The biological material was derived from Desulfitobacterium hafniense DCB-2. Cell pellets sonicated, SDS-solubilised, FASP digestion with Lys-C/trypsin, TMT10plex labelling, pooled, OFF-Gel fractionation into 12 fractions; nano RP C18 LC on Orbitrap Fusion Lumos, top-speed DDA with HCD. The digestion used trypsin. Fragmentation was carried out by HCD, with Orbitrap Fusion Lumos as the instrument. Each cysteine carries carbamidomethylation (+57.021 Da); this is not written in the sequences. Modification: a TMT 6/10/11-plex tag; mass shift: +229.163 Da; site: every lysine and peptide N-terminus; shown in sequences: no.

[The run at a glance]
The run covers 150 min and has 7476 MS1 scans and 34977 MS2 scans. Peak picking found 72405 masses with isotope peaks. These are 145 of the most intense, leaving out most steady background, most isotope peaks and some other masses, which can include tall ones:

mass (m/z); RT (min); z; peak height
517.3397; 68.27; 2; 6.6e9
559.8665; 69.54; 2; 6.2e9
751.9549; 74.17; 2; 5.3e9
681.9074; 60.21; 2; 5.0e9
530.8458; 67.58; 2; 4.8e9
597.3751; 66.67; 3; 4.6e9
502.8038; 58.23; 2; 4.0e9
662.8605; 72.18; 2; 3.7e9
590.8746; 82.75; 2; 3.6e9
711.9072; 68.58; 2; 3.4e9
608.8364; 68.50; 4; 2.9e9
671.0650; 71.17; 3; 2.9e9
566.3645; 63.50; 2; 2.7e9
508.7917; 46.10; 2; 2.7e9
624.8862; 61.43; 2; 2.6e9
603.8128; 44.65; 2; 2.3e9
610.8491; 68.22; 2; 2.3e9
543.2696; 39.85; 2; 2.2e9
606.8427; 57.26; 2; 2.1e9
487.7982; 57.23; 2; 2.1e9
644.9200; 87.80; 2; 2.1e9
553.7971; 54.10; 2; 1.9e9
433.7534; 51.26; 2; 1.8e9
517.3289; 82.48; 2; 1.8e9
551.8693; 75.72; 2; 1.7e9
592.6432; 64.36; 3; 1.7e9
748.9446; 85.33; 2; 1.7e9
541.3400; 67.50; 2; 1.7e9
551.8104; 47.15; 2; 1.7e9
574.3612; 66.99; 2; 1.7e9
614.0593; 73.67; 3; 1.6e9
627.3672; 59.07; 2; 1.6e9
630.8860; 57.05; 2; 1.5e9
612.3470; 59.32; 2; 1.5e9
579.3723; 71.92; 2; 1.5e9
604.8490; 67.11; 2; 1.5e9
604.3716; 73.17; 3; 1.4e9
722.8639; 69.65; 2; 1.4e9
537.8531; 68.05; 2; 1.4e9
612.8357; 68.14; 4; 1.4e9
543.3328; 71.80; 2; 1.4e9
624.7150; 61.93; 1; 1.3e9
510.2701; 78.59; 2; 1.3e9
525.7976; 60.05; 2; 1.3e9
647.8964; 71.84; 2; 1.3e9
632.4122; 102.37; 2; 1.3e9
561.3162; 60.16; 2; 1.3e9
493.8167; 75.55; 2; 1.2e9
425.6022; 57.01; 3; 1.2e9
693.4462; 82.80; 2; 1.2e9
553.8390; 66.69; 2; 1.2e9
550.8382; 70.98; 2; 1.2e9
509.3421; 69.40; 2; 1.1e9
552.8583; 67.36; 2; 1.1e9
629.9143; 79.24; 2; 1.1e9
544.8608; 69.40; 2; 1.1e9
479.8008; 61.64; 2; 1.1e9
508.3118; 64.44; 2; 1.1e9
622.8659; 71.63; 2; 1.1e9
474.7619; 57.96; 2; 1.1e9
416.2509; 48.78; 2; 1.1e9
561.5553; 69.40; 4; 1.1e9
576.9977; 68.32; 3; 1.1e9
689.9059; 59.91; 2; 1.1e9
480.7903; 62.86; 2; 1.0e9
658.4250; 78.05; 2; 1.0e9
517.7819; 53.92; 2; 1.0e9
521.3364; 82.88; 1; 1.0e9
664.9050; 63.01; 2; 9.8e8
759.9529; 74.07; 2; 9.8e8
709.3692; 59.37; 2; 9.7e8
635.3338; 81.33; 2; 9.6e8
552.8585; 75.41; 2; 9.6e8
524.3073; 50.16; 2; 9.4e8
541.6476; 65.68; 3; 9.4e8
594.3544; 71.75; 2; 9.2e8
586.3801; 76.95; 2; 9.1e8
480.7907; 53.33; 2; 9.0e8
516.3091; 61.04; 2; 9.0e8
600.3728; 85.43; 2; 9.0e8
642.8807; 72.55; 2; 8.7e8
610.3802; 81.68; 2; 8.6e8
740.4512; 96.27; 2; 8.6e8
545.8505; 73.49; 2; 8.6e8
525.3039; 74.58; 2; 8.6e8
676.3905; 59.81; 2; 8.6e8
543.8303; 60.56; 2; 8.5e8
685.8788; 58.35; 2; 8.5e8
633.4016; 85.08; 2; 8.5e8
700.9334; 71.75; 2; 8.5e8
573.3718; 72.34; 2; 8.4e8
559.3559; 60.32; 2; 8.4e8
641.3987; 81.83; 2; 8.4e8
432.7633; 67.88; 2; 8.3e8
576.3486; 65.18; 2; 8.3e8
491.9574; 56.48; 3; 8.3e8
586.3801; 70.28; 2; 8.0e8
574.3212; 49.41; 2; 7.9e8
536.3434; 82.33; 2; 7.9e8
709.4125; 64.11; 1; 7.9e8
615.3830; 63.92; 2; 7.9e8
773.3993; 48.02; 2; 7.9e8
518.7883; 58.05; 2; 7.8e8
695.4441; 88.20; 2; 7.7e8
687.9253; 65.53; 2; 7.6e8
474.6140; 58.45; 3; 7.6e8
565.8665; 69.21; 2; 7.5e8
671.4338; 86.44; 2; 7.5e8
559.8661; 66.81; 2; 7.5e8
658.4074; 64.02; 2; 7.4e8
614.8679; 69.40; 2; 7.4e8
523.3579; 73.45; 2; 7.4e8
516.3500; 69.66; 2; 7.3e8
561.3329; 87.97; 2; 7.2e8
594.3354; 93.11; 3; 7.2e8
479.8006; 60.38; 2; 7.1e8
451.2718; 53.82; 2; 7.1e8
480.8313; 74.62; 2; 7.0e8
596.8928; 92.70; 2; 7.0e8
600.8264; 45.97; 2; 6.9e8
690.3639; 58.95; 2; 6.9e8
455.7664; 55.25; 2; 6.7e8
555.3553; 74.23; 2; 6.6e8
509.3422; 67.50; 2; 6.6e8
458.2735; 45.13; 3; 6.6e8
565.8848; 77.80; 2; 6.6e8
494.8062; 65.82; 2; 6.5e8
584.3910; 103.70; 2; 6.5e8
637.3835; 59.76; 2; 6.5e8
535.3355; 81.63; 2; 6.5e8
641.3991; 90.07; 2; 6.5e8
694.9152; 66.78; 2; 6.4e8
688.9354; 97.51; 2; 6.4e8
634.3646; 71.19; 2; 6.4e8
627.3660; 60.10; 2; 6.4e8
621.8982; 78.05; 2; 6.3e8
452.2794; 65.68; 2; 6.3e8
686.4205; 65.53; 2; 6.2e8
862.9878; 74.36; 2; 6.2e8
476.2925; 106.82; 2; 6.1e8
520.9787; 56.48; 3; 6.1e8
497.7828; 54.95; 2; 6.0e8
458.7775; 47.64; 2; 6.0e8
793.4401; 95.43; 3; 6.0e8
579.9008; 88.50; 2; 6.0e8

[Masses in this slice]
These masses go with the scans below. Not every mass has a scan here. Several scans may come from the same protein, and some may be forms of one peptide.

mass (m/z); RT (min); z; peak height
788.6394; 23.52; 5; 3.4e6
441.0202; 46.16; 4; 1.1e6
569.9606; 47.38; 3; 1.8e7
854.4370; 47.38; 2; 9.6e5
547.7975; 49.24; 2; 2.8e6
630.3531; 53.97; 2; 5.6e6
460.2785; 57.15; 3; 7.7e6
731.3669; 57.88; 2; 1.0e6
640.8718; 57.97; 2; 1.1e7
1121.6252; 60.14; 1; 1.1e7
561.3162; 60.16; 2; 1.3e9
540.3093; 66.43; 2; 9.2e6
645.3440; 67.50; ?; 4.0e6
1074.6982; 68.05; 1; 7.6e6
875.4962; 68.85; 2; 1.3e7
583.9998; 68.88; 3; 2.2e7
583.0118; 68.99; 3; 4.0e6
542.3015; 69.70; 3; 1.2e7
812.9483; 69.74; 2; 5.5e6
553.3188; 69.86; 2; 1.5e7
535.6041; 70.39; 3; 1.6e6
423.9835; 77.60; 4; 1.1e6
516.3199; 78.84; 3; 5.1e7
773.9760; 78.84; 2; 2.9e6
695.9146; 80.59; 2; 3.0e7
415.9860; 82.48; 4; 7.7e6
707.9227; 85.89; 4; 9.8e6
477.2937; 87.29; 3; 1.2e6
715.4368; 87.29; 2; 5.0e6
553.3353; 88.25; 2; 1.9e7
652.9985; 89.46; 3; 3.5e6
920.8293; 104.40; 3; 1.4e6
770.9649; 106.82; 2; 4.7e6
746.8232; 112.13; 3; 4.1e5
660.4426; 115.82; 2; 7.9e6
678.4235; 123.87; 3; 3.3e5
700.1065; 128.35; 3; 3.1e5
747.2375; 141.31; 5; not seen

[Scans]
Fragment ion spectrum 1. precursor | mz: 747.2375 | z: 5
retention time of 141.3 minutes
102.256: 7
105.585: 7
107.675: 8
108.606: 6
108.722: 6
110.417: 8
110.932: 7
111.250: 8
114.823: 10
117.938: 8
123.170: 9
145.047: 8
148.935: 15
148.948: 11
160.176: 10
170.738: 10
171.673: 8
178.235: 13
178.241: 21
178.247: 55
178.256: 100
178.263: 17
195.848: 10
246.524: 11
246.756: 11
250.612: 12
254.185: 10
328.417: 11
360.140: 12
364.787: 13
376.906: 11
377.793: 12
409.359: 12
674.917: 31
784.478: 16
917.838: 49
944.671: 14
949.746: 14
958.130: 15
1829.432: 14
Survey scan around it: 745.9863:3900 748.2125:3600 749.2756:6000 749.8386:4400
Assigned peaks: -
Best candidate: unassigned

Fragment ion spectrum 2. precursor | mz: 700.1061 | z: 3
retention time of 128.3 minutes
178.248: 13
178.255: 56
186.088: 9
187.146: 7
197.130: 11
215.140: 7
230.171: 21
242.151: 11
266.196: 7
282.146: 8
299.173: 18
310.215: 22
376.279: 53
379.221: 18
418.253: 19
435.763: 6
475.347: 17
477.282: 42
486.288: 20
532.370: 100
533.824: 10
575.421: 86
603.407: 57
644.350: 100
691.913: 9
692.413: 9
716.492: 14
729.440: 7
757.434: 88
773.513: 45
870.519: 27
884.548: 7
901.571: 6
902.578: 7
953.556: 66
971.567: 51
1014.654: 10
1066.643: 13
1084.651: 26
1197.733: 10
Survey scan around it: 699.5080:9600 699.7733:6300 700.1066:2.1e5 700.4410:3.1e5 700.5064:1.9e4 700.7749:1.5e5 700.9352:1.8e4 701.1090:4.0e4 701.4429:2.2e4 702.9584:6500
Assigned peaks:
mz,ion
186.088,internal QG
187.146,internal LT-CO
197.130,internal LT-H2O
215.140,internal LT
230.171,whole tag
242.151,internal LQ
299.173,internal LQG
376.279,y1
418.253,b2
475.347,y2
532.370,y3
603.407,y4
644.350,b4
716.492,y5
729.440,a5
757.434,b5
773.513,y6
870.519,b6
884.548,y15^2
901.571,y7
953.556,b7-H2O
971.567,b7
1014.654,y8
1066.643,b8-H2O
1084.651,b8
1197.733,b9
Best candidate: TSPEILTILQGLAGVK (confident, 99%)
Source protein: Uncharacterized protein (Dhaf_0753, B8FW31)

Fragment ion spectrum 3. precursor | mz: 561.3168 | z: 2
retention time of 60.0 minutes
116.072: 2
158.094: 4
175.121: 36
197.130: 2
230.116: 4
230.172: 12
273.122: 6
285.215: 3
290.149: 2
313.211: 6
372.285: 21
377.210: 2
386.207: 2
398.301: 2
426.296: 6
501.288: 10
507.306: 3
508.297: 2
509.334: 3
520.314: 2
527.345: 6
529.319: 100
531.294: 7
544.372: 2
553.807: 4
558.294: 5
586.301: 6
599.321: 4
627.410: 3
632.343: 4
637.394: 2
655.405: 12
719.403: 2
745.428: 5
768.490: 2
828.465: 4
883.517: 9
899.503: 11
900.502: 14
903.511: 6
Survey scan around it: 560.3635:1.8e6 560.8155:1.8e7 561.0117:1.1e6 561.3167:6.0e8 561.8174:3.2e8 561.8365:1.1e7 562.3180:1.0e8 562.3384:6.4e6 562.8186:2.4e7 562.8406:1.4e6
Assigned peaks:
mz,ion
158.094,y1-NH3
175.121,y1
230.172,whole tag
273.122,y2-NH3
290.149,y2
377.210,b1
386.207,y3-NH3
426.296,b2-CH4SO
527.345,b3-CH4SO
529.319,prec-CH4SO^2
531.294,y4
632.343,y5
655.405,b4-CH4SO
719.403,b4
745.428,y6
768.490,b5-CH4SO
883.517,b6-CH4SO
Best candidate: M(+15.99)ITQIDR (confident, 99%)
Source protein: Large ribosomal subunit protein uL18 (rplR, B8G1Y2)

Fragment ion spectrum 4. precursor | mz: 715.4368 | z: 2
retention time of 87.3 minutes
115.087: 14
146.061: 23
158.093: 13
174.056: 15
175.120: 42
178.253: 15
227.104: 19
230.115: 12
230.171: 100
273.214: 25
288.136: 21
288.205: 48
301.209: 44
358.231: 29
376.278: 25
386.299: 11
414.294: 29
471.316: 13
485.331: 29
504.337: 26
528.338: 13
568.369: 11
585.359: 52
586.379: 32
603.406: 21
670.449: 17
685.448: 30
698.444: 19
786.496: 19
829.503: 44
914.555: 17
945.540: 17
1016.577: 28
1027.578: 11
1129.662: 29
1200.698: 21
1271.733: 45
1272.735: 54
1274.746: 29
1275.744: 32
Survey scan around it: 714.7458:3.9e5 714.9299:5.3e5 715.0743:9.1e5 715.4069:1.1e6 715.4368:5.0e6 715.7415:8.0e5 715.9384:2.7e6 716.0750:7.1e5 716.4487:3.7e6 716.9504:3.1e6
Assigned peaks:
mz,ion
158.093,y1-NH3
175.120,y1
230.171,whole tag
273.214,a1
288.205,y2
301.209,b1
386.299,a2
414.294,b2
485.331,b3
568.369,b4-H2O
586.379,b4
685.448,b5
786.496,b6
914.555,b7
945.540,y8
1016.577,y9
1129.662,y10
Best candidate: ALATVTQVELR (confident, 99%)
Source protein: Transcriptional regulator, TetR family (Dhaf_4533, B8FWN6)

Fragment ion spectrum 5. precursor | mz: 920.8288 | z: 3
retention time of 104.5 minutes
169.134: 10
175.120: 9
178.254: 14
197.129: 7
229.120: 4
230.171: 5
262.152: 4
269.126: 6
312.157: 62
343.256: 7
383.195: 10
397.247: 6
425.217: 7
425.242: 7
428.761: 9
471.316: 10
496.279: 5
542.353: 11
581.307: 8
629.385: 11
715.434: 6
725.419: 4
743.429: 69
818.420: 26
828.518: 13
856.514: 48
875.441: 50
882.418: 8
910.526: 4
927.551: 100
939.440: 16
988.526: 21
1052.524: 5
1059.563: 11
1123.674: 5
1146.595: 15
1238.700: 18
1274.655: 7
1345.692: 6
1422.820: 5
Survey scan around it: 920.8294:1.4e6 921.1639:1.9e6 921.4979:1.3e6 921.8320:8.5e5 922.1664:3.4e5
Assigned peaks:
mz,ion
169.134,internal PV-CO
175.120,y1
197.129,internal PV
229.120,internal DL
230.171,whole tag
262.152,y2
312.157,internal PVD
343.256,b1
383.195,internal APVD
425.217,y3
425.242,internal PVDL
471.316,b2
496.279,internal PVDLA
542.353,b3
581.307,y5
629.385,b4
715.434,a5
725.419,b5-H2O
743.429,b5
818.420,y8-CH4SO
828.518,a6
856.514,b6
875.441,y9-CH4SO
882.418,y8
910.526,b7-NH3
927.551,b7
939.440,y9
988.526,y10-CH4SO
1052.524,y10
1059.563,y11-CH4SO
1123.674,b9
1146.595,y12-CH4SO
1238.700,b10
1274.655,y13-CH4SO
1345.692,y14-CH4SO
1422.820,b12
Best candidate: LQASNIAPVDLAQSAIGPGM(+15.99)GVYSR (confident, 98%)
Source protein: DUF1156 domain-containing protein (Dhaf_0638, B8FV57)

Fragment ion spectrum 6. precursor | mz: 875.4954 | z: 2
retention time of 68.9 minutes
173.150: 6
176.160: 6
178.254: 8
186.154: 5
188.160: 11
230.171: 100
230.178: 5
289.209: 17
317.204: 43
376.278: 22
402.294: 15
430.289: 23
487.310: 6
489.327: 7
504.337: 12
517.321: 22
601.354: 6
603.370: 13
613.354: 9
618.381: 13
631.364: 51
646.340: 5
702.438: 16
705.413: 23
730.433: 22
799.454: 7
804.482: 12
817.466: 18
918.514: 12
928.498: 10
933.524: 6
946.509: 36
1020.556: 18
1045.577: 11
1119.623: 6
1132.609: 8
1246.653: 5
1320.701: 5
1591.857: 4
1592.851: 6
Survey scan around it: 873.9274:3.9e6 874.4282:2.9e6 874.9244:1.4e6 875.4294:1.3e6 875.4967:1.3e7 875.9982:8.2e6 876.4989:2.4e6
Assigned peaks:
mz,ion
230.171,whole tag
289.209,a1
317.204,b1
376.278,y1
402.294,a2
430.289,b2
487.310,y2-NH3
489.327,a3
504.337,y2
517.321,b3
601.354,y3-NH3
603.370,a4
613.354,b4-H2O
618.381,y3
631.364,b4
702.438,a5
705.413,y4
730.433,b5
799.454,b6-H2O
804.482,y5
817.466,b6
918.514,a7
928.498,b7-H2O
933.524,y6
946.509,b7
1020.556,y7
1045.577,b8
1119.623,y8
1132.609,b9
1246.653,b10
1320.701,y10
Best candidate: SLSNVSEVSNQK (confident, 99%)
Source protein: GCN5-related N-acetyltransferase (Dhaf_3210, B8G1H7)

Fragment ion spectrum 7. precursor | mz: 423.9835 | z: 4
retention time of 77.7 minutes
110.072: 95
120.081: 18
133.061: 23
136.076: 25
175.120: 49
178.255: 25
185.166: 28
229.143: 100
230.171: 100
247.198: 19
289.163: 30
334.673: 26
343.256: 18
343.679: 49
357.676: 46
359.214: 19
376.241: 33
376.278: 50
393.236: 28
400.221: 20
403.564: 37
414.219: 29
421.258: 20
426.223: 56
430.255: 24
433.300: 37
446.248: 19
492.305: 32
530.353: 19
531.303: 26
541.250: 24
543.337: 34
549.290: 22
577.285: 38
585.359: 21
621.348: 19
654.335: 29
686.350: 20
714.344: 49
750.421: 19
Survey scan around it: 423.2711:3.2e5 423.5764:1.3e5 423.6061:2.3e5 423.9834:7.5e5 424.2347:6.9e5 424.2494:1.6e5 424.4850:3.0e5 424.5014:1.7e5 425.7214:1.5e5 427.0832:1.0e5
Assigned peaks:
mz,ion
110.072,immonium H
175.120,y1
230.171,whole tag
289.163,y2
357.676,b3^2
359.214,b1
414.219,b4^2
426.223,y3
541.250,y4
549.290,a2
577.285,b2
654.335,y5
686.350,a3
714.344,b3
Best candidate: EW(+31.99)HLVILDHNR (probable, 90%)
Source protein: Iron-sulfur cluster binding protein (Dhaf_3260, B8G1M6)

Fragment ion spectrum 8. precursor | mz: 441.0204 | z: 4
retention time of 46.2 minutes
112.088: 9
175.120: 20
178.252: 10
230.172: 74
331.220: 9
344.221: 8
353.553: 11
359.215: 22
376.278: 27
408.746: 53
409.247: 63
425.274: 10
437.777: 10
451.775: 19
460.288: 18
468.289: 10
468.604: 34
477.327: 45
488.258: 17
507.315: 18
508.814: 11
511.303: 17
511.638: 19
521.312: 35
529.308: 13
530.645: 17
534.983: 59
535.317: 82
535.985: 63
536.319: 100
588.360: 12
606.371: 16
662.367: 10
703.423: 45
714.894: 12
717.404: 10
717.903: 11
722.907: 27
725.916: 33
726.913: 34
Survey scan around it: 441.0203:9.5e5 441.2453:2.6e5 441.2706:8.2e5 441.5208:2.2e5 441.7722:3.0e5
Assigned peaks:
mz,ion
112.088,immonium R-NH3
230.172,whole tag
331.220,a1
353.553,b5^3
359.215,b1
376.278,y1
425.274,y7^3
451.775,b4^2
468.289,y8^3
477.327,y2
488.258,b2
521.312,b5-NH3^2
588.360,y3-H2O
606.371,y3
703.423,y4
Best candidate: EEGKRPETK (confident, 99%)
Source protein: Hydrogenase large subunit domain protein (Dhaf_0996, B8FYG9)

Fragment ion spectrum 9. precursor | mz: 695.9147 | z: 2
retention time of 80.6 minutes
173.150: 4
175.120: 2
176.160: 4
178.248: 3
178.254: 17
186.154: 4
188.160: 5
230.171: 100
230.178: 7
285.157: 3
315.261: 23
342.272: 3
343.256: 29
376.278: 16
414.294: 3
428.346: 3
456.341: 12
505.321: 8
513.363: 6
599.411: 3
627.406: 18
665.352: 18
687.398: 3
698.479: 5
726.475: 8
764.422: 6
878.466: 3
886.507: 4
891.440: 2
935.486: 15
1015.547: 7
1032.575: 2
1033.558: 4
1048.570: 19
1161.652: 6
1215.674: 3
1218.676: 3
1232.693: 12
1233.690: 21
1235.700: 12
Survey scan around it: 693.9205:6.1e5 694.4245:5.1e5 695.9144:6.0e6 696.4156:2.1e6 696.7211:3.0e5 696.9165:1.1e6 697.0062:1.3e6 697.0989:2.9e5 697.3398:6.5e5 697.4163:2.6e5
Assigned peaks:
mz,ion
230.171,whole tag
285.157,internal LGN
315.261,a1
343.256,b1
376.278,y1
428.346,a2
456.341,b2
505.321,y2
513.363,b3
599.411,a4
627.406,b4
665.352,y3
687.398,prec-NH3^2
698.479,a5
726.475,b5
764.422,y4
878.466,y5
886.507,b6
935.486,y6
1015.547,b7
1048.570,y7
Best candidate: ILGNVCEK (confident, 99%)
Source protein: Exonuclease RNase T and DNA polymerase III (Dhaf_2950, B8FYQ0)

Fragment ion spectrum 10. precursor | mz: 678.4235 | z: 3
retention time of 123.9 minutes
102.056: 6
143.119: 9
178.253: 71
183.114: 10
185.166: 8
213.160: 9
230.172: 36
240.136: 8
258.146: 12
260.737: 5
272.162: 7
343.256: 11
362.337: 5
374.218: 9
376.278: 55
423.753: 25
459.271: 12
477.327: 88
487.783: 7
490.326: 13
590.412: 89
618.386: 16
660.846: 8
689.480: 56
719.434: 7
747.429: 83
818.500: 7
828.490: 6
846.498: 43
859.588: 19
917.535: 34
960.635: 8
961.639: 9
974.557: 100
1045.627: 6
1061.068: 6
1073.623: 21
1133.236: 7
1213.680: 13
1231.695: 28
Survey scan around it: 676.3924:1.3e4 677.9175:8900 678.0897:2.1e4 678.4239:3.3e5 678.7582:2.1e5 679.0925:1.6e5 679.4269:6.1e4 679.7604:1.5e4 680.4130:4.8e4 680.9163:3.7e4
Assigned peaks:
mz,ion
102.056,immonium E
185.166,internal IV-CO
213.160,internal IV
230.172,whole tag
240.136,internal GVT-H2O
258.146,internal GVT
272.162,internal TGI
343.256,b1
376.278,y1
477.327,y2
490.326,b2
590.412,y3
618.386,b3
689.480,y4
719.434,a4
747.429,b4
818.500,a5
828.490,b5-H2O
846.498,b5
859.588,y6
917.535,b6
960.635,y7
961.639,y7 13C
974.557,b7
1045.627,a8
1073.623,b8
1213.680,b10-H2O
1231.695,b10
Best candidate: LFQEVAGVTGIVLTK (confident, 99%)
Source protein: Signal recognition particle receptor FtsY (ftsY, B8FRM3)

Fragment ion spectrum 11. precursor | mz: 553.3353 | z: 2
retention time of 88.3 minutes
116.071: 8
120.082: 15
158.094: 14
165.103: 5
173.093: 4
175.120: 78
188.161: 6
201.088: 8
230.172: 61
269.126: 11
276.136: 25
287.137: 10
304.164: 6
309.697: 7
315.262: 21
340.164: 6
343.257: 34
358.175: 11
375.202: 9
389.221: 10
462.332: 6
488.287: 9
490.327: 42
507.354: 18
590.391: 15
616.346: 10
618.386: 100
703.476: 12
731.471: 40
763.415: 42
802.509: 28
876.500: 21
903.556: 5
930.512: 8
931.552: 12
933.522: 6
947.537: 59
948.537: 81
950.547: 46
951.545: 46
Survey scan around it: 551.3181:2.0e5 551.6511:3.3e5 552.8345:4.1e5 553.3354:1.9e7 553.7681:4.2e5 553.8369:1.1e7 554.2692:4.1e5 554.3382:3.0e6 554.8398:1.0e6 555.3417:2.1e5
Assigned peaks:
mz,ion
120.082,immonium F
158.094,y1-NH3
173.093,internal AE-CO
175.120,y1
201.088,internal AE
230.172,whole tag
276.136,internal FQ
287.137,y2-NH3
304.164,y2
315.262,a1
343.257,b1
358.175,y3-NH3
375.202,y3
389.221,internal FQI
462.332,a2
488.287,y4
490.327,b2
590.391,a3
616.346,y5
618.386,b3
703.476,a4
731.471,b4
763.415,y6
802.509,b5
903.556,a6
931.552,b6
Best candidate: LFQIAER (confident, 99%)
Source protein: DUF1156 domain-containing protein (Dhaf_0638, B8FV57)

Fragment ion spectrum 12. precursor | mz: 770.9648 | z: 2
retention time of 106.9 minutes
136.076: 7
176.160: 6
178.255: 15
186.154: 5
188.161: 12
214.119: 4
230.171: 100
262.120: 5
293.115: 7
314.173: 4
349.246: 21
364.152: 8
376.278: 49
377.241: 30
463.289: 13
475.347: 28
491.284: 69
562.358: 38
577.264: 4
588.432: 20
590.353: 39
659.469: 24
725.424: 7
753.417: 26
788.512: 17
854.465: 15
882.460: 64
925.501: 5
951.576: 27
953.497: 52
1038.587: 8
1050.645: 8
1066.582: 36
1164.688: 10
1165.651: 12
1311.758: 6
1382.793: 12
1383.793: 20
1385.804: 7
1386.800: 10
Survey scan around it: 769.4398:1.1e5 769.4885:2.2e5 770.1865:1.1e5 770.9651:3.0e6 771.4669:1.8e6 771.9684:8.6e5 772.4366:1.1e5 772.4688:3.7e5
Assigned peaks:
mz,ion
136.076,immonium Y
214.119,internal NV
230.171,whole tag
293.115,internal YE
314.173,internal EAL
349.246,a1
364.152,internal YEA
376.278,y1
377.241,b1
463.289,a2
475.347,y2
491.284,b2
562.358,a3
588.432,y3
590.353,b3
659.469,y4
725.424,a4
753.417,b4
788.512,y5
854.465,a5
882.460,b5
925.501,a6
951.576,y6
953.497,b6
1038.587,a7
1050.645,y7
1066.582,b7
1164.688,y8
1165.651,b8
Best candidate: FNVYEALVK (confident, 99%)
Source protein: Transcriptional repressor, CopY family (Dhaf_1935, B8FR60)

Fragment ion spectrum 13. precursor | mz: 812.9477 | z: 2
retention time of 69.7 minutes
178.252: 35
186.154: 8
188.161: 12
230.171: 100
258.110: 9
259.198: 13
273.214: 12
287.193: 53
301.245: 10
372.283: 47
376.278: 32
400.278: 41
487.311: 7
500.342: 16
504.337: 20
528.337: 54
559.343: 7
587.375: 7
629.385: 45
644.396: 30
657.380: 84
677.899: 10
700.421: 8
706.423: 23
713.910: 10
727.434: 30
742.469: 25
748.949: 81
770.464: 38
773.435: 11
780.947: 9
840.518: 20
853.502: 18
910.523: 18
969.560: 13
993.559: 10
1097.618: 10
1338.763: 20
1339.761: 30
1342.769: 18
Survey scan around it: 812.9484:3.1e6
Assigned peaks:
mz,ion
230.171,whole tag
259.198,a1
287.193,b1
372.283,a2
376.278,y1
400.278,b2
487.311,y2-NH3
500.342,a3
504.337,y2
528.337,b3
587.375,y3-CH4SO
629.385,a4
644.396,y4-CH4SO
657.380,b4
742.469,a5
770.464,b5
780.947,prec-CH4SO^2
853.502,b6-CH4SO
910.523,b7-CH4SO
Best candidate: GIQELM(+15.99)GM(+15.99)QK (confident, 99%)
Source protein: Ribonuclease PH (rph, B8FVJ2)

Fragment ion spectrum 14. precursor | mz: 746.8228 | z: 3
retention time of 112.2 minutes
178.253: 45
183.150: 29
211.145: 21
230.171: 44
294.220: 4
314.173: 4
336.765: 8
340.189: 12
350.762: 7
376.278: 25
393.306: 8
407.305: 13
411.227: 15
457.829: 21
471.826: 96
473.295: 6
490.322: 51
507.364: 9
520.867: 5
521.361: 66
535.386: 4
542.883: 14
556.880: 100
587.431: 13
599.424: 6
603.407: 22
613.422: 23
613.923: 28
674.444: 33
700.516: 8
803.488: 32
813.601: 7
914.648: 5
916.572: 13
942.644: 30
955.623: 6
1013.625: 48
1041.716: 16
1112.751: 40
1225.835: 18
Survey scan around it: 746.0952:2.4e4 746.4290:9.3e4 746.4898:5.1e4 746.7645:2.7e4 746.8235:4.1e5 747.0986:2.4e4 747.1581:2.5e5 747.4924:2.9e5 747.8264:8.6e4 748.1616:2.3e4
Assigned peaks:
mz,ion
183.150,internal LP-CO
211.145,internal LP
230.171,whole tag
294.220,b1^2
314.173,internal LEA
340.189,internal PLE
350.762,b2^2
376.278,y1
407.305,b3^2
411.227,internal PLEA
471.826,b4^2
473.295,y2-NH3
490.322,y2
521.361,b5^2
556.880,b6^2
587.431,b1
603.407,y3
613.422,b7^2
613.923,b7^2 13C
674.444,y4
700.516,b2
803.488,y5
813.601,b3
914.648,a4
916.572,y6
942.644,b4
1013.625,y7
1041.716,b5
1112.751,b6
1225.835,b7
Best candidate: KLIEVALPLEAINK (confident, 99%)
Source protein: DUF1156 domain-containing protein (Dhaf_0638, B8FV57)

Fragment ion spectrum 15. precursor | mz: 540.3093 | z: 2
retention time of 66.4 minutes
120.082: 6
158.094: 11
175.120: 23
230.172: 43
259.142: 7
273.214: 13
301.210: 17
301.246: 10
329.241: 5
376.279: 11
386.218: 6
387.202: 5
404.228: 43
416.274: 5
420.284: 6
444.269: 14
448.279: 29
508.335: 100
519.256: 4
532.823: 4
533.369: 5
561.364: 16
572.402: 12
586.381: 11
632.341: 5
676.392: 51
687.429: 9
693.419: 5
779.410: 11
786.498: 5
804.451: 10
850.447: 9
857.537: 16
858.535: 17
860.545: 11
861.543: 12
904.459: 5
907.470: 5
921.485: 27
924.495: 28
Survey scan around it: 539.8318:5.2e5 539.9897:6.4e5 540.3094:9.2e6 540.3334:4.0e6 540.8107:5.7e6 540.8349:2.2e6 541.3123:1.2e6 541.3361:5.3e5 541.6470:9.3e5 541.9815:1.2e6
Assigned peaks:
mz,ion
120.082,immonium F
158.094,y1-NH3
175.120,y1
230.172,whole tag
259.142,y2-NH3
273.214,a1
301.210,b1
386.218,y3-H2O
387.202,y3-NH3
404.228,y3
420.284,a2
448.279,b2
519.256,y4
533.369,a3
561.364,b3
632.341,y5
676.392,b4
779.410,y6
804.451,b5
Best candidate: AFIDQTR (confident, 99%)
Source protein: Hydrogenase large subunit domain protein (Dhaf_0996, B8FYG9)

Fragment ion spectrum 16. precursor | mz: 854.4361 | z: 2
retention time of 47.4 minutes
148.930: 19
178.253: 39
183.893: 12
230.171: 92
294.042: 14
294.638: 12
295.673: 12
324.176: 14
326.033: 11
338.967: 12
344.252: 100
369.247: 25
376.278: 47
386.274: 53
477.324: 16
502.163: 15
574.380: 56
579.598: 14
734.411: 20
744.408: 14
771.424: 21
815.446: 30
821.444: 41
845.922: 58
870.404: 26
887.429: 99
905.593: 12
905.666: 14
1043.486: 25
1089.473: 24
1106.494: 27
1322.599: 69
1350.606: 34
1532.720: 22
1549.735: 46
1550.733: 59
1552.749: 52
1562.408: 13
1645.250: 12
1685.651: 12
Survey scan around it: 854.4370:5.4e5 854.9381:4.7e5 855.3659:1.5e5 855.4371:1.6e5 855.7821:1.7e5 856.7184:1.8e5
Assigned peaks:
mz,ion
230.171,whole tag
376.278,y1
386.274,b1
477.324,y2
502.163,internal PCED
574.380,y3
734.411,y4
821.444,y5
845.922,prec-NH3^2
870.404,b5-NH3
887.429,b5
1322.599,y9
Best candidate: RPCEDSCPTK (confident, 99%)
Source protein: Hydrogenase large subunit domain protein (Dhaf_0996, B8FYG9)

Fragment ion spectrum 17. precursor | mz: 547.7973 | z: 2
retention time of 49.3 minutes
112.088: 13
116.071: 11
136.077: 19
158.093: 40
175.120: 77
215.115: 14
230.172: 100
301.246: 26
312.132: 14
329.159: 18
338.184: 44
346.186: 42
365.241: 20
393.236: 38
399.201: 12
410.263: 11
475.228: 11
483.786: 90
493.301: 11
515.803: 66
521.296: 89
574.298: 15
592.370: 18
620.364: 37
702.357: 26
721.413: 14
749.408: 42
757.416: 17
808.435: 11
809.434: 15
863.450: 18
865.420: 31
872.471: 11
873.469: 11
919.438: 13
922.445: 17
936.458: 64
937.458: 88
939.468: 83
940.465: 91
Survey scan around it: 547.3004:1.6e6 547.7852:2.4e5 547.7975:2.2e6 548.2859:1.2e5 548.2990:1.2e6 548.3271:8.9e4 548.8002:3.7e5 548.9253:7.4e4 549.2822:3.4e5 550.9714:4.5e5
Assigned peaks:
mz,ion
112.088,immonium R-NH3
136.077,immonium Y
158.093,y1-NH3
175.120,y1
215.115,y2-NH3
230.172,whole tag
329.159,y3-NH3
346.186,y3
365.241,a1
393.236,b1
475.228,y4
493.301,a2
521.296,b2
574.298,y5
592.370,a3
620.364,b3
702.357,y6
721.413,a4
749.408,b4
863.450,b5
Best candidate: YQVENGR (confident, 99%)
Source protein: Prepilin-type N-terminal cleavage/methylation domain-containing protein (Dhaf_3525, B8FQ82)

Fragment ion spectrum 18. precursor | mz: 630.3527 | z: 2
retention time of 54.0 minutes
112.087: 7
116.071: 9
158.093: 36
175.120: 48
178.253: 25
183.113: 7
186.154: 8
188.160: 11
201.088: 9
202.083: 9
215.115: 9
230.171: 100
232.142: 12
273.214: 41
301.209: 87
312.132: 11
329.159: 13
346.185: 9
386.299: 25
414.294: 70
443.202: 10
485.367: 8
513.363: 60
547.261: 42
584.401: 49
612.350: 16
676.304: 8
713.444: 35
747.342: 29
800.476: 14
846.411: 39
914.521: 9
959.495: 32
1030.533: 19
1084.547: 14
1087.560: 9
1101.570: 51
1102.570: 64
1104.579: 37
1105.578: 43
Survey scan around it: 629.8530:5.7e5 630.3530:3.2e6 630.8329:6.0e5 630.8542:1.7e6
Assigned peaks:
mz,ion
112.087,immonium R-NH3
158.093,y1-NH3
175.120,y1
201.088,internal AE
202.083,internal SN
215.115,y2-NH3
230.171,whole tag
232.142,y2
273.214,a1
301.209,b1
329.159,y3-NH3
346.185,y3
386.299,a2
414.294,b2
443.202,y4-NH3
485.367,a3
513.363,b3
547.261,y5
584.401,b4
676.304,y6
713.444,b5
747.342,y7
800.476,b6
846.411,y8
914.521,b7
959.495,y9
Best candidate: AIVAESNNGR (confident, 99%)
Source protein: DUF1156 domain-containing protein (Dhaf_0638, B8FV57)

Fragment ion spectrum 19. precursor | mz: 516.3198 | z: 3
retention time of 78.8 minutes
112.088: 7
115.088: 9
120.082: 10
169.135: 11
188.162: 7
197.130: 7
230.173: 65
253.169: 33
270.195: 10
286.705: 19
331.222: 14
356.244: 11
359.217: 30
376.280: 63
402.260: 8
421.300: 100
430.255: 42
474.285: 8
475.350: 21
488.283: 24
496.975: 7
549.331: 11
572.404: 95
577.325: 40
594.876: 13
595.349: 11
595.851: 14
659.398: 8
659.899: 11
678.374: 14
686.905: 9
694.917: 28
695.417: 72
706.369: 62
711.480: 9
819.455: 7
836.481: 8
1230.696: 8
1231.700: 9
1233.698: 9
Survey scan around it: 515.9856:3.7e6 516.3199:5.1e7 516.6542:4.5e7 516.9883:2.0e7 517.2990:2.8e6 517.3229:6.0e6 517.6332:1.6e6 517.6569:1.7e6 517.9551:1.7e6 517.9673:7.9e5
Assigned peaks:
mz,ion
112.088,immonium R-NH3
120.082,immonium F
169.135,internal PV-CO
197.130,internal PV
230.173,whole tag
270.195,internal LR
286.705,y3^2
331.222,a1
356.244,y4-NH3^2
359.217,b1
376.280,y1
402.260,a2
421.300,y5^2
430.255,b2
475.350,y2
488.283,b6^2
549.331,a3
572.404,y3
577.325,b3
594.876,y8^2
678.374,a4
706.369,b4
711.480,y4-NH3
819.455,b5
Best candidate: EAFELRPVK (confident, 99%)
Source protein: Ribonuclease PH (rph, B8FVJ2)

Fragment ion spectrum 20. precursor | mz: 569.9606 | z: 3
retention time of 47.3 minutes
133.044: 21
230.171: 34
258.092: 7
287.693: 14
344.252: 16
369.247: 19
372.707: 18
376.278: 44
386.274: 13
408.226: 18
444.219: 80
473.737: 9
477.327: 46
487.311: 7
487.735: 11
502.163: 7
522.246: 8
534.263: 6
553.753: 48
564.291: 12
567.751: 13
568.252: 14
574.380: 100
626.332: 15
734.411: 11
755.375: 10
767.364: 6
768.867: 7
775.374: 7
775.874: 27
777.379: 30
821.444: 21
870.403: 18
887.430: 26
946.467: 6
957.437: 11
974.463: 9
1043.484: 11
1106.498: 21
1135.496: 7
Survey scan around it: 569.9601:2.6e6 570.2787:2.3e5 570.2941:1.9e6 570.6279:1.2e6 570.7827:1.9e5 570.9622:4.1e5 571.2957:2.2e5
The same neutral mass as scan 16, at another charge and at about the same time. The peaks in common include scan 16's b1, b5, y1, y2, y3, y4 and y5.
Assigned peaks:
mz,ion
133.044,immonium C(cam)
230.171,whole tag
258.092,internal PC
287.693,y3^2
376.278,y1
386.274,b1
444.219,b5^2
477.327,y2
487.735,b6^2
502.163,internal PCED
564.291,prec-NH3^3
567.751,b7^2
568.252,b7^2 13C
574.380,y3
626.332,b3-NH3
734.411,y4
755.375,b4-NH3
821.444,y5
870.403,b5-NH3
887.430,b5
946.467,a6
957.437,b6-NH3
974.463,b6
Best candidate: RPCEDSCPTK (confident, 99%)
Source protein: Hydrogenase large subunit domain protein (Dhaf_0996, B8FYG9)

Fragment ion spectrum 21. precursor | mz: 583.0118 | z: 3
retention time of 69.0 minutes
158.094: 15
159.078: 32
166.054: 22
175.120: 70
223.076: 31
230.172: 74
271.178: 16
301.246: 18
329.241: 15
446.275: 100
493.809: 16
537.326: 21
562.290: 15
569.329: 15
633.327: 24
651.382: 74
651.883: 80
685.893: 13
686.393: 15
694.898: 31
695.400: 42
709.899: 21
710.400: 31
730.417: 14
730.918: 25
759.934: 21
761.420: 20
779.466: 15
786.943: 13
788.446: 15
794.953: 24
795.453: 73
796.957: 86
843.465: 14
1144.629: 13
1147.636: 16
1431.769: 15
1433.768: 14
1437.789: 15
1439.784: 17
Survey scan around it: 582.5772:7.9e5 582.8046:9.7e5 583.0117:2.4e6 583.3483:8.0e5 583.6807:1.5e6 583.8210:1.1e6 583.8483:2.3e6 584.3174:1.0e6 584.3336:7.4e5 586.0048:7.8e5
Assigned peaks:
mz,ion
158.094,y1-NH3
175.120,y1
230.172,whole tag
271.178,y2-NH3
301.246,a1
329.241,b1
446.275,y4
493.809,b5^2
537.326,b6^2
651.382,b8^2
651.883,b8^2 13C
685.893,b9-H2O^2
686.393,b9-H2O^2 13C
694.898,b9^2
695.400,b9^2 13C
709.899,y11^2
710.400,y11^2 13C
730.417,b10^2
761.420,y7
Best candidate: VGKNESLDSALR (confident, 99%)
Source protein: Small ribosomal subunit protein bS21 (rpsU, B8FUM7)

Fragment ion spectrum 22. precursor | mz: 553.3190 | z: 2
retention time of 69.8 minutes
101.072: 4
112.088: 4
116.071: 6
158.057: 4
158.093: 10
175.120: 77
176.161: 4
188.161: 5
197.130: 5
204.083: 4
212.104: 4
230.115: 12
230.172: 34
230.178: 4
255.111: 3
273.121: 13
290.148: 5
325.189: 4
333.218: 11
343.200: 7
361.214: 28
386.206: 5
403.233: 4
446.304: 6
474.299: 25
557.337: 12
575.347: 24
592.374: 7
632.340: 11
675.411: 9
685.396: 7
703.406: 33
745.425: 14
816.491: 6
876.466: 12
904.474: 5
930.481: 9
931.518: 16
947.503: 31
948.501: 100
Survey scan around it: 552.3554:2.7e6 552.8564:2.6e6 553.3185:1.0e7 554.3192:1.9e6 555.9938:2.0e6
Compared with scan 3, this peptide measures about 16.00 Da lighter. Shared peaks include scan 3's y1, y2, y5 and y6. Moved by the same mass: that scan's b1 to 361.214, b4 to 703.406.
Assigned peaks:
mz,ion
101.072,immonium Q
112.088,immonium R-NH3
158.093,y1-NH3
175.120,y1
212.104,internal TQ-H2O
230.115,internal TQ
230.172,whole tag
273.121,y2-NH3
290.148,y2
325.189,internal ITQ-H2O
333.218,a1
343.200,internal ITQ
361.214,b1
386.206,y3-NH3
403.233,y3
446.304,a2
474.299,b2
557.337,b3-H2O
575.347,b3
632.340,y5
675.411,a4
685.396,b4-H2O
703.406,b4
745.425,y6
816.491,b5
931.518,b6
Best candidate: MITQIDR (confident, 99%)
Source protein: Large ribosomal subunit protein uL18 (rplR, B8G1Y2)

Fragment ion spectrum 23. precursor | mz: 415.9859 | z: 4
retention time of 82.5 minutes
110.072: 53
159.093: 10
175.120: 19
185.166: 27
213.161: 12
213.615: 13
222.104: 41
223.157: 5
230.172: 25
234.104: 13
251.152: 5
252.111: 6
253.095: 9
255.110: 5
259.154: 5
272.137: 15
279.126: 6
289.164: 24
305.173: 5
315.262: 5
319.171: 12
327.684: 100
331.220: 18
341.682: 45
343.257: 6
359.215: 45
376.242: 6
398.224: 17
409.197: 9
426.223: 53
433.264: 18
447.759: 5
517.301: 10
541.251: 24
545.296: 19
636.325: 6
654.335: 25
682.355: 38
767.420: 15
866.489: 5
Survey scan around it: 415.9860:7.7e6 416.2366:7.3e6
Against scan 7, the neutral mass is about 31.99 Da lighter. Recurring here: scan 7's b1, y1, y2, y3, y4 and y5. Moved by the same mass, divided by the ion's charge: that scan's b2 to 545.296, b3 to 682.355, b3^2 to 341.682, b4^2 to 398.224.
Assigned peaks:
mz,ion
110.072,immonium H
159.093,immonium W
175.120,y1
185.166,internal LV-CO
213.161,internal LV
213.615,y3^2
223.157,internal HL-CO
230.172,whole tag
251.152,internal HL
252.111,internal HN
253.095,internal DH
272.137,y2-NH3
289.164,y2
331.220,a1
341.682,b3^2
359.215,b1
398.224,b4^2
409.197,y3-NH3
426.223,y3
447.759,b5^2
517.301,a2
541.251,y4
545.296,b2
636.325,y5-H2O
654.335,y5
682.355,b3
767.420,y6
866.489,y7
Best candidate: EWHLVILDHNR (confident, 99%)
Source protein: Iron-sulfur cluster binding protein (Dhaf_3260, B8G1M6)

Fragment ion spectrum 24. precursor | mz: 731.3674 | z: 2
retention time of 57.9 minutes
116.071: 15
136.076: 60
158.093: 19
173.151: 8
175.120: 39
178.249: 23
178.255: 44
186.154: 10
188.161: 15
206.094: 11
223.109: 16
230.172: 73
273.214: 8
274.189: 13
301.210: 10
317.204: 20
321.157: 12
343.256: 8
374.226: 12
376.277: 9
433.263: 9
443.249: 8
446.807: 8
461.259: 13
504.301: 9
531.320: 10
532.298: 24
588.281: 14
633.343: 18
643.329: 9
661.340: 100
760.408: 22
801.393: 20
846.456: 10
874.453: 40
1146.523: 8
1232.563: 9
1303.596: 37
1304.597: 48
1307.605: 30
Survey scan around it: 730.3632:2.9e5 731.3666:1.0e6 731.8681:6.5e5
Assigned peaks:
mz,ion
136.076,immonium Y
158.093,y1-NH3
175.120,y1
230.172,whole tag
317.204,b1
321.157,y2-NH3
374.226,b2
433.263,a3
443.249,b3-H2O
461.259,b3
504.301,a4
532.298,b4
588.281,y4
633.343,a5
643.329,b5-H2O
661.340,b5
760.408,b6
801.393,y6
846.456,a7
874.453,b7
Best candidate: SGSAEVNYSYR (confident, 99%)
Source protein: ABC transporter related (Dhaf_2001, B8FRC3)

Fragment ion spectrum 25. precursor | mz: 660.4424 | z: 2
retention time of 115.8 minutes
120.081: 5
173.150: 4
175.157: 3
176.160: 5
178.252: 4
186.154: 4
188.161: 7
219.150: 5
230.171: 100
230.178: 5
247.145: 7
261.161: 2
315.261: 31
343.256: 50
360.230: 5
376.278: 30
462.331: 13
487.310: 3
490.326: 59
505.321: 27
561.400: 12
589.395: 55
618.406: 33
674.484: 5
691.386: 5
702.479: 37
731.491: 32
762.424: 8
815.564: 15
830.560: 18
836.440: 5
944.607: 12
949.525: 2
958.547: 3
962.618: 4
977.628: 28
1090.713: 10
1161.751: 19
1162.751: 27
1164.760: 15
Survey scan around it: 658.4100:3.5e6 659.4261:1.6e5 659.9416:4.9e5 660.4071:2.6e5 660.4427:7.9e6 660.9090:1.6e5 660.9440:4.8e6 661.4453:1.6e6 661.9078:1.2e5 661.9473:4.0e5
Assigned peaks:
mz,ion
120.081,immonium F
219.150,internal FV-CO
230.171,whole tag
247.145,internal FV
315.261,a1
343.256,b1
360.230,internal FVI
376.278,y1
462.331,a2
487.310,y2-H2O
490.326,b2
505.321,y2
561.400,a3
589.395,b3
618.406,y3
674.484,a4
702.479,b4
731.491,y4
815.564,b5
830.560,y5
944.607,b6
977.628,y6
Best candidate: LFVILEK (confident, 99%)
Source protein: DUF1156 domain-containing protein (Dhaf_0638, B8FV57)

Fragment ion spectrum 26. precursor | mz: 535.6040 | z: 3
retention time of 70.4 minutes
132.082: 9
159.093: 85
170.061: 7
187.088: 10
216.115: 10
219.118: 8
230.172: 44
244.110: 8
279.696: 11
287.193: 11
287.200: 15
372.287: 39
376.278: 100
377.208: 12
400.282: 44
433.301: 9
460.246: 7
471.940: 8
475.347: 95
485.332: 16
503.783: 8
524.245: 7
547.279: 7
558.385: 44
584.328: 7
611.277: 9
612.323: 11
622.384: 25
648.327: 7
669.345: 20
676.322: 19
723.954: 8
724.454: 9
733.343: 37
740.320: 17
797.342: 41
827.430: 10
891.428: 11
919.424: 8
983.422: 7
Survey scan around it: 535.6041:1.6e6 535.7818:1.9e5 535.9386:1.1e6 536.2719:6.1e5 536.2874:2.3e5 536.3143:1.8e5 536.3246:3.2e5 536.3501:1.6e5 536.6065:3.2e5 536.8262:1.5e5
Assigned peaks:
mz,ion
159.093,immonium W
216.115,internal GW-CO
230.172,whole tag
244.110,internal GW
376.278,y1
475.347,y2
524.245,b2
558.385,y3-CH4SO
611.277,b3
622.384,y3
740.320,b4
797.342,b5
983.422,b6
Best candidate: M(+31.99)MSEGWM(+15.99)VK (possible, 60%) / MM(+31.99)SEGWM(+15.99)VK (unlikely, 30%)
The site of the modification is ambiguous.
Source protein: Exonuclease RNase T and DNA polymerase III (Dhaf_2950, B8FYQ0)

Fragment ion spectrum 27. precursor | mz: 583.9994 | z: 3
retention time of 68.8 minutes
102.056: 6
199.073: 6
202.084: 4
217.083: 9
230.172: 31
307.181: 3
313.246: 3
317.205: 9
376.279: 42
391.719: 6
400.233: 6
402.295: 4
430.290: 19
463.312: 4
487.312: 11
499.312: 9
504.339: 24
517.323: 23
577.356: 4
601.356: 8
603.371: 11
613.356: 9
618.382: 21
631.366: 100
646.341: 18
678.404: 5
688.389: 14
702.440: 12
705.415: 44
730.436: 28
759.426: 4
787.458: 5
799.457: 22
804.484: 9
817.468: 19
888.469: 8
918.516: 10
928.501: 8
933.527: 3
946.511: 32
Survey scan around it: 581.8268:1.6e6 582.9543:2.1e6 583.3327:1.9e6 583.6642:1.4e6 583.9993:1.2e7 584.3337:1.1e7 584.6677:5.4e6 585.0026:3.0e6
The same neutral mass as scan 6, in a different charge state and at about the same time. Shared peaks include scan 6's b6, b7, y1, y2, y3, y4, y5 and y6.
Assigned peaks:
mz,ion
102.056,immonium E
199.073,internal SE-H2O
202.084,internal SN
217.083,internal SE
230.172,whole tag
317.205,b1
376.279,y1
402.295,a2
430.290,b2
487.312,y2-NH3
499.312,b3-H2O
504.339,y2
517.323,b3
601.356,y3-NH3
603.371,a4
613.356,b4-H2O
618.382,y3
631.366,b4
688.389,y4-NH3
702.440,a5
705.415,y4
730.436,b5
787.458,y5-NH3
799.457,b6-H2O
804.484,y5
817.468,b6
918.516,a7
928.501,b7-H2O
933.527,y6
946.511,b7
Best candidate: SLSNVSEVSNQK (confident, 99%)
Source protein: GCN5-related N-acetyltransferase (Dhaf_3210, B8G1H7)

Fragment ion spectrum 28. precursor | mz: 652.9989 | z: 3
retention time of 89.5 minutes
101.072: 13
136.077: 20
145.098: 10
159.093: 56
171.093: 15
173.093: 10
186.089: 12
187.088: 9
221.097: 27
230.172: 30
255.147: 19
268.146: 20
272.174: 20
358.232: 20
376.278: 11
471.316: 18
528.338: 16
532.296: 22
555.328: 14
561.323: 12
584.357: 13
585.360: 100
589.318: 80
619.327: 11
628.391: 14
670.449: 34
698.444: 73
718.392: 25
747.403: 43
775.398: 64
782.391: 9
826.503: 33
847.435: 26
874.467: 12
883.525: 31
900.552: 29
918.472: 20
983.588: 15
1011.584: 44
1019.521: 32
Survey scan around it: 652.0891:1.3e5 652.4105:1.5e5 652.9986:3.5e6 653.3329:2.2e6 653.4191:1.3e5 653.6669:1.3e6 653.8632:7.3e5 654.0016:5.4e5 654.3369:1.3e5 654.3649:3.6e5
Assigned peaks:
mz,ion
136.077,immonium Y
159.093,immonium W
230.172,whole tag
255.147,y2-NH3
272.174,y2
532.296,b4
555.328,y5-CH4SO
561.323,a5
589.318,b5
619.327,y5
718.392,y6-CH4SO
747.403,a6
775.398,b6
782.391,y6
847.435,y7-CH4SO
874.467,b7
918.472,y8-CH4SO
1019.521,y9-CH4SO
Best candidate: GTGSGWVTAEYSM(+15.99)LPR (probable, 90%)
Source protein: Ribonuclease PH (rph, B8FVJ2)

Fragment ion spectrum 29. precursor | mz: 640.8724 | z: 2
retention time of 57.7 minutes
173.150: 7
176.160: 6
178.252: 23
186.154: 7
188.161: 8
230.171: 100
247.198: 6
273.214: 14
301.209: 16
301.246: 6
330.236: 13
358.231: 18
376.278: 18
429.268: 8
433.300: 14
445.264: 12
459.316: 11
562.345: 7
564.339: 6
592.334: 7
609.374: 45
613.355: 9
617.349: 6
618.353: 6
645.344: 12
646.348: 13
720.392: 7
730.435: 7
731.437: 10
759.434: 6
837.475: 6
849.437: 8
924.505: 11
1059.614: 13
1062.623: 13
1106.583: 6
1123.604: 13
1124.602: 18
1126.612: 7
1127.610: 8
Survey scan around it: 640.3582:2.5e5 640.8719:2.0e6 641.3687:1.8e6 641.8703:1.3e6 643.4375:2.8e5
Assigned peaks:
mz,ion
230.171,whole tag
273.214,a1
301.209,b1
376.278,y1
429.268,b2
459.316,y2-CH4SO
617.349,a4
645.344,b4
Best candidate: AQSEIM(+15.99)K (possible, 60%)
Source protein: Hydrogenase large subunit domain protein (Dhaf_0996, B8FYG9), if the peptide is right

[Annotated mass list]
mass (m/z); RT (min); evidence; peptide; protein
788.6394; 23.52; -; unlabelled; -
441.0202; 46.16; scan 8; EEGKRPETK; Hydrogenase large subunit domain protein (B8FYG9)
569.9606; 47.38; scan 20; RPCEDSCPTK; Hydrogenase large subunit domain protein (B8FYG9)
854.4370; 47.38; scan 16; RPCEDSCPTK; Hydrogenase large subunit domain protein (B8FYG9)
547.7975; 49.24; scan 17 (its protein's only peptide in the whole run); YQVENGR; Prepilin-type N-terminal cleavage/methylation domain-containing protein (B8FQ82) (rests on one peptide)
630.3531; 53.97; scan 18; AIVAESNNGR; DUF1156 domain-containing protein (B8FV57)
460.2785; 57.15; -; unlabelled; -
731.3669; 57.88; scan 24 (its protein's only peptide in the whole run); SGSAEVNYSYR; ABC transporter related (B8FRC3) (rests on one peptide)
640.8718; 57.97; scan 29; AQSEIM(+15.99)K (uncertain); Hydrogenase large subunit domain protein (B8FYG9), if the peptide is right
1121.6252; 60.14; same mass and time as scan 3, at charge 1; M(+15.99)ITQIDR; rplR
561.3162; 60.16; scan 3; M(+15.99)ITQIDR; rplR
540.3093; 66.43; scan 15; AFIDQTR; Hydrogenase large subunit domain protein (B8FYG9)
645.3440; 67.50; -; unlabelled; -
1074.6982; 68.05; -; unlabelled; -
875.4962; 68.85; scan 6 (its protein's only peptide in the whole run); SLSNVSEVSNQK; GCN5-related N-acetyltransferase (B8G1H7) (rests on one peptide)
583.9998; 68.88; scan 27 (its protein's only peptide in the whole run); SLSNVSEVSNQK; GCN5-related N-acetyltransferase (B8G1H7) (rests on one peptide)
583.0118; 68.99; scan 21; VGKNESLDSALR; rpsU
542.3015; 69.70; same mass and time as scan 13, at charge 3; GIQELM(+15.99)GM(+15.99)QK; rph
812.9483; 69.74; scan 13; GIQELM(+15.99)GM(+15.99)QK; rph
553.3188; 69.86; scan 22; MITQIDR; rplR
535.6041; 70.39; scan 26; M(+31.99)MSEGWM(+15.99)VK (site uncertain); Exonuclease RNase T and DNA polymerase III (B8FYQ0)
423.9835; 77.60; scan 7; EW(+31.99)HLVILDHNR; Iron-sulfur cluster binding protein (B8G1M6)
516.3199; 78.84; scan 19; EAFELRPVK; rph
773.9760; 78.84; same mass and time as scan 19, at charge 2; EAFELRPVK; rph
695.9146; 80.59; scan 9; ILGNVCEK; Exonuclease RNase T and DNA polymerase III (B8FYQ0)
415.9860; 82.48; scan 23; EWHLVILDHNR; Iron-sulfur cluster binding protein (B8G1M6)
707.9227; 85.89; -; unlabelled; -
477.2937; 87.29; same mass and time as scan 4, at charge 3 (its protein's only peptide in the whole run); ALATVTQVELR; Transcriptional regulator, TetR family (B8FWN6) (rests on one peptide)
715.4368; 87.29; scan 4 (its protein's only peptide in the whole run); ALATVTQVELR; Transcriptional regulator, TetR family (B8FWN6) (rests on one peptide)
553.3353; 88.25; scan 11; LFQIAER; DUF1156 domain-containing protein (B8FV57)
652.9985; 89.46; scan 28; GTGSGWVTAEYSM(+15.99)LPR; rph
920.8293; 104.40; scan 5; LQASNIAPVDLAQSAIGPGM(+15.99)GVYSR; DUF1156 domain-containing protein (B8FV57)
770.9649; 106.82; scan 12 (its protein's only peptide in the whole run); FNVYEALVK; Transcriptional repressor, CopY family (B8FR60) (rests on one peptide)
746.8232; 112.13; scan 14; KLIEVALPLEAINK; DUF1156 domain-containing protein (B8FV57)
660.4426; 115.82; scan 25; LFVILEK; DUF1156 domain-containing protein (B8FV57)
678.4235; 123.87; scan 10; LFQEVAGVTGIVLTK; ftsY
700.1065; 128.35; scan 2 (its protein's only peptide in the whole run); TSPEILTILQGLAGVK; Uncharacterized protein (B8FW31) (rests on one peptide)
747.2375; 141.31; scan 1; unlabelled; -

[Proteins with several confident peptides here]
- Scans 5, 11, 14, 18 and 25: 5 peptides of DUF1156 domain-containing protein (Dhaf_0638, B8FV57). These scans cover residues 6-19, 79-85, 321-330, 687-711 and 858-864 of its 906 residues.
- Scans 8, 15, 16 and 20: 3 peptides of Hydrogenase large subunit domain protein (Dhaf_0996, B8FYG9). These scans cover residues 117-123, 144-153 and 324-332 of its 454 residues. Scan 29 may belong here too.
- Scans 9 and 26: 2 peptides of Exonuclease RNase T and DNA polymerase III (Dhaf_2950, B8FYQ0). These scans cover residues 106-113 and 176-184 of its 209 residues.
- Scans 13, 19 and 28: 3 peptides of Ribonuclease PH (rph, B8FVJ2). These scans cover residues 8-16, 54-69 and 225-234 of its 247 residues.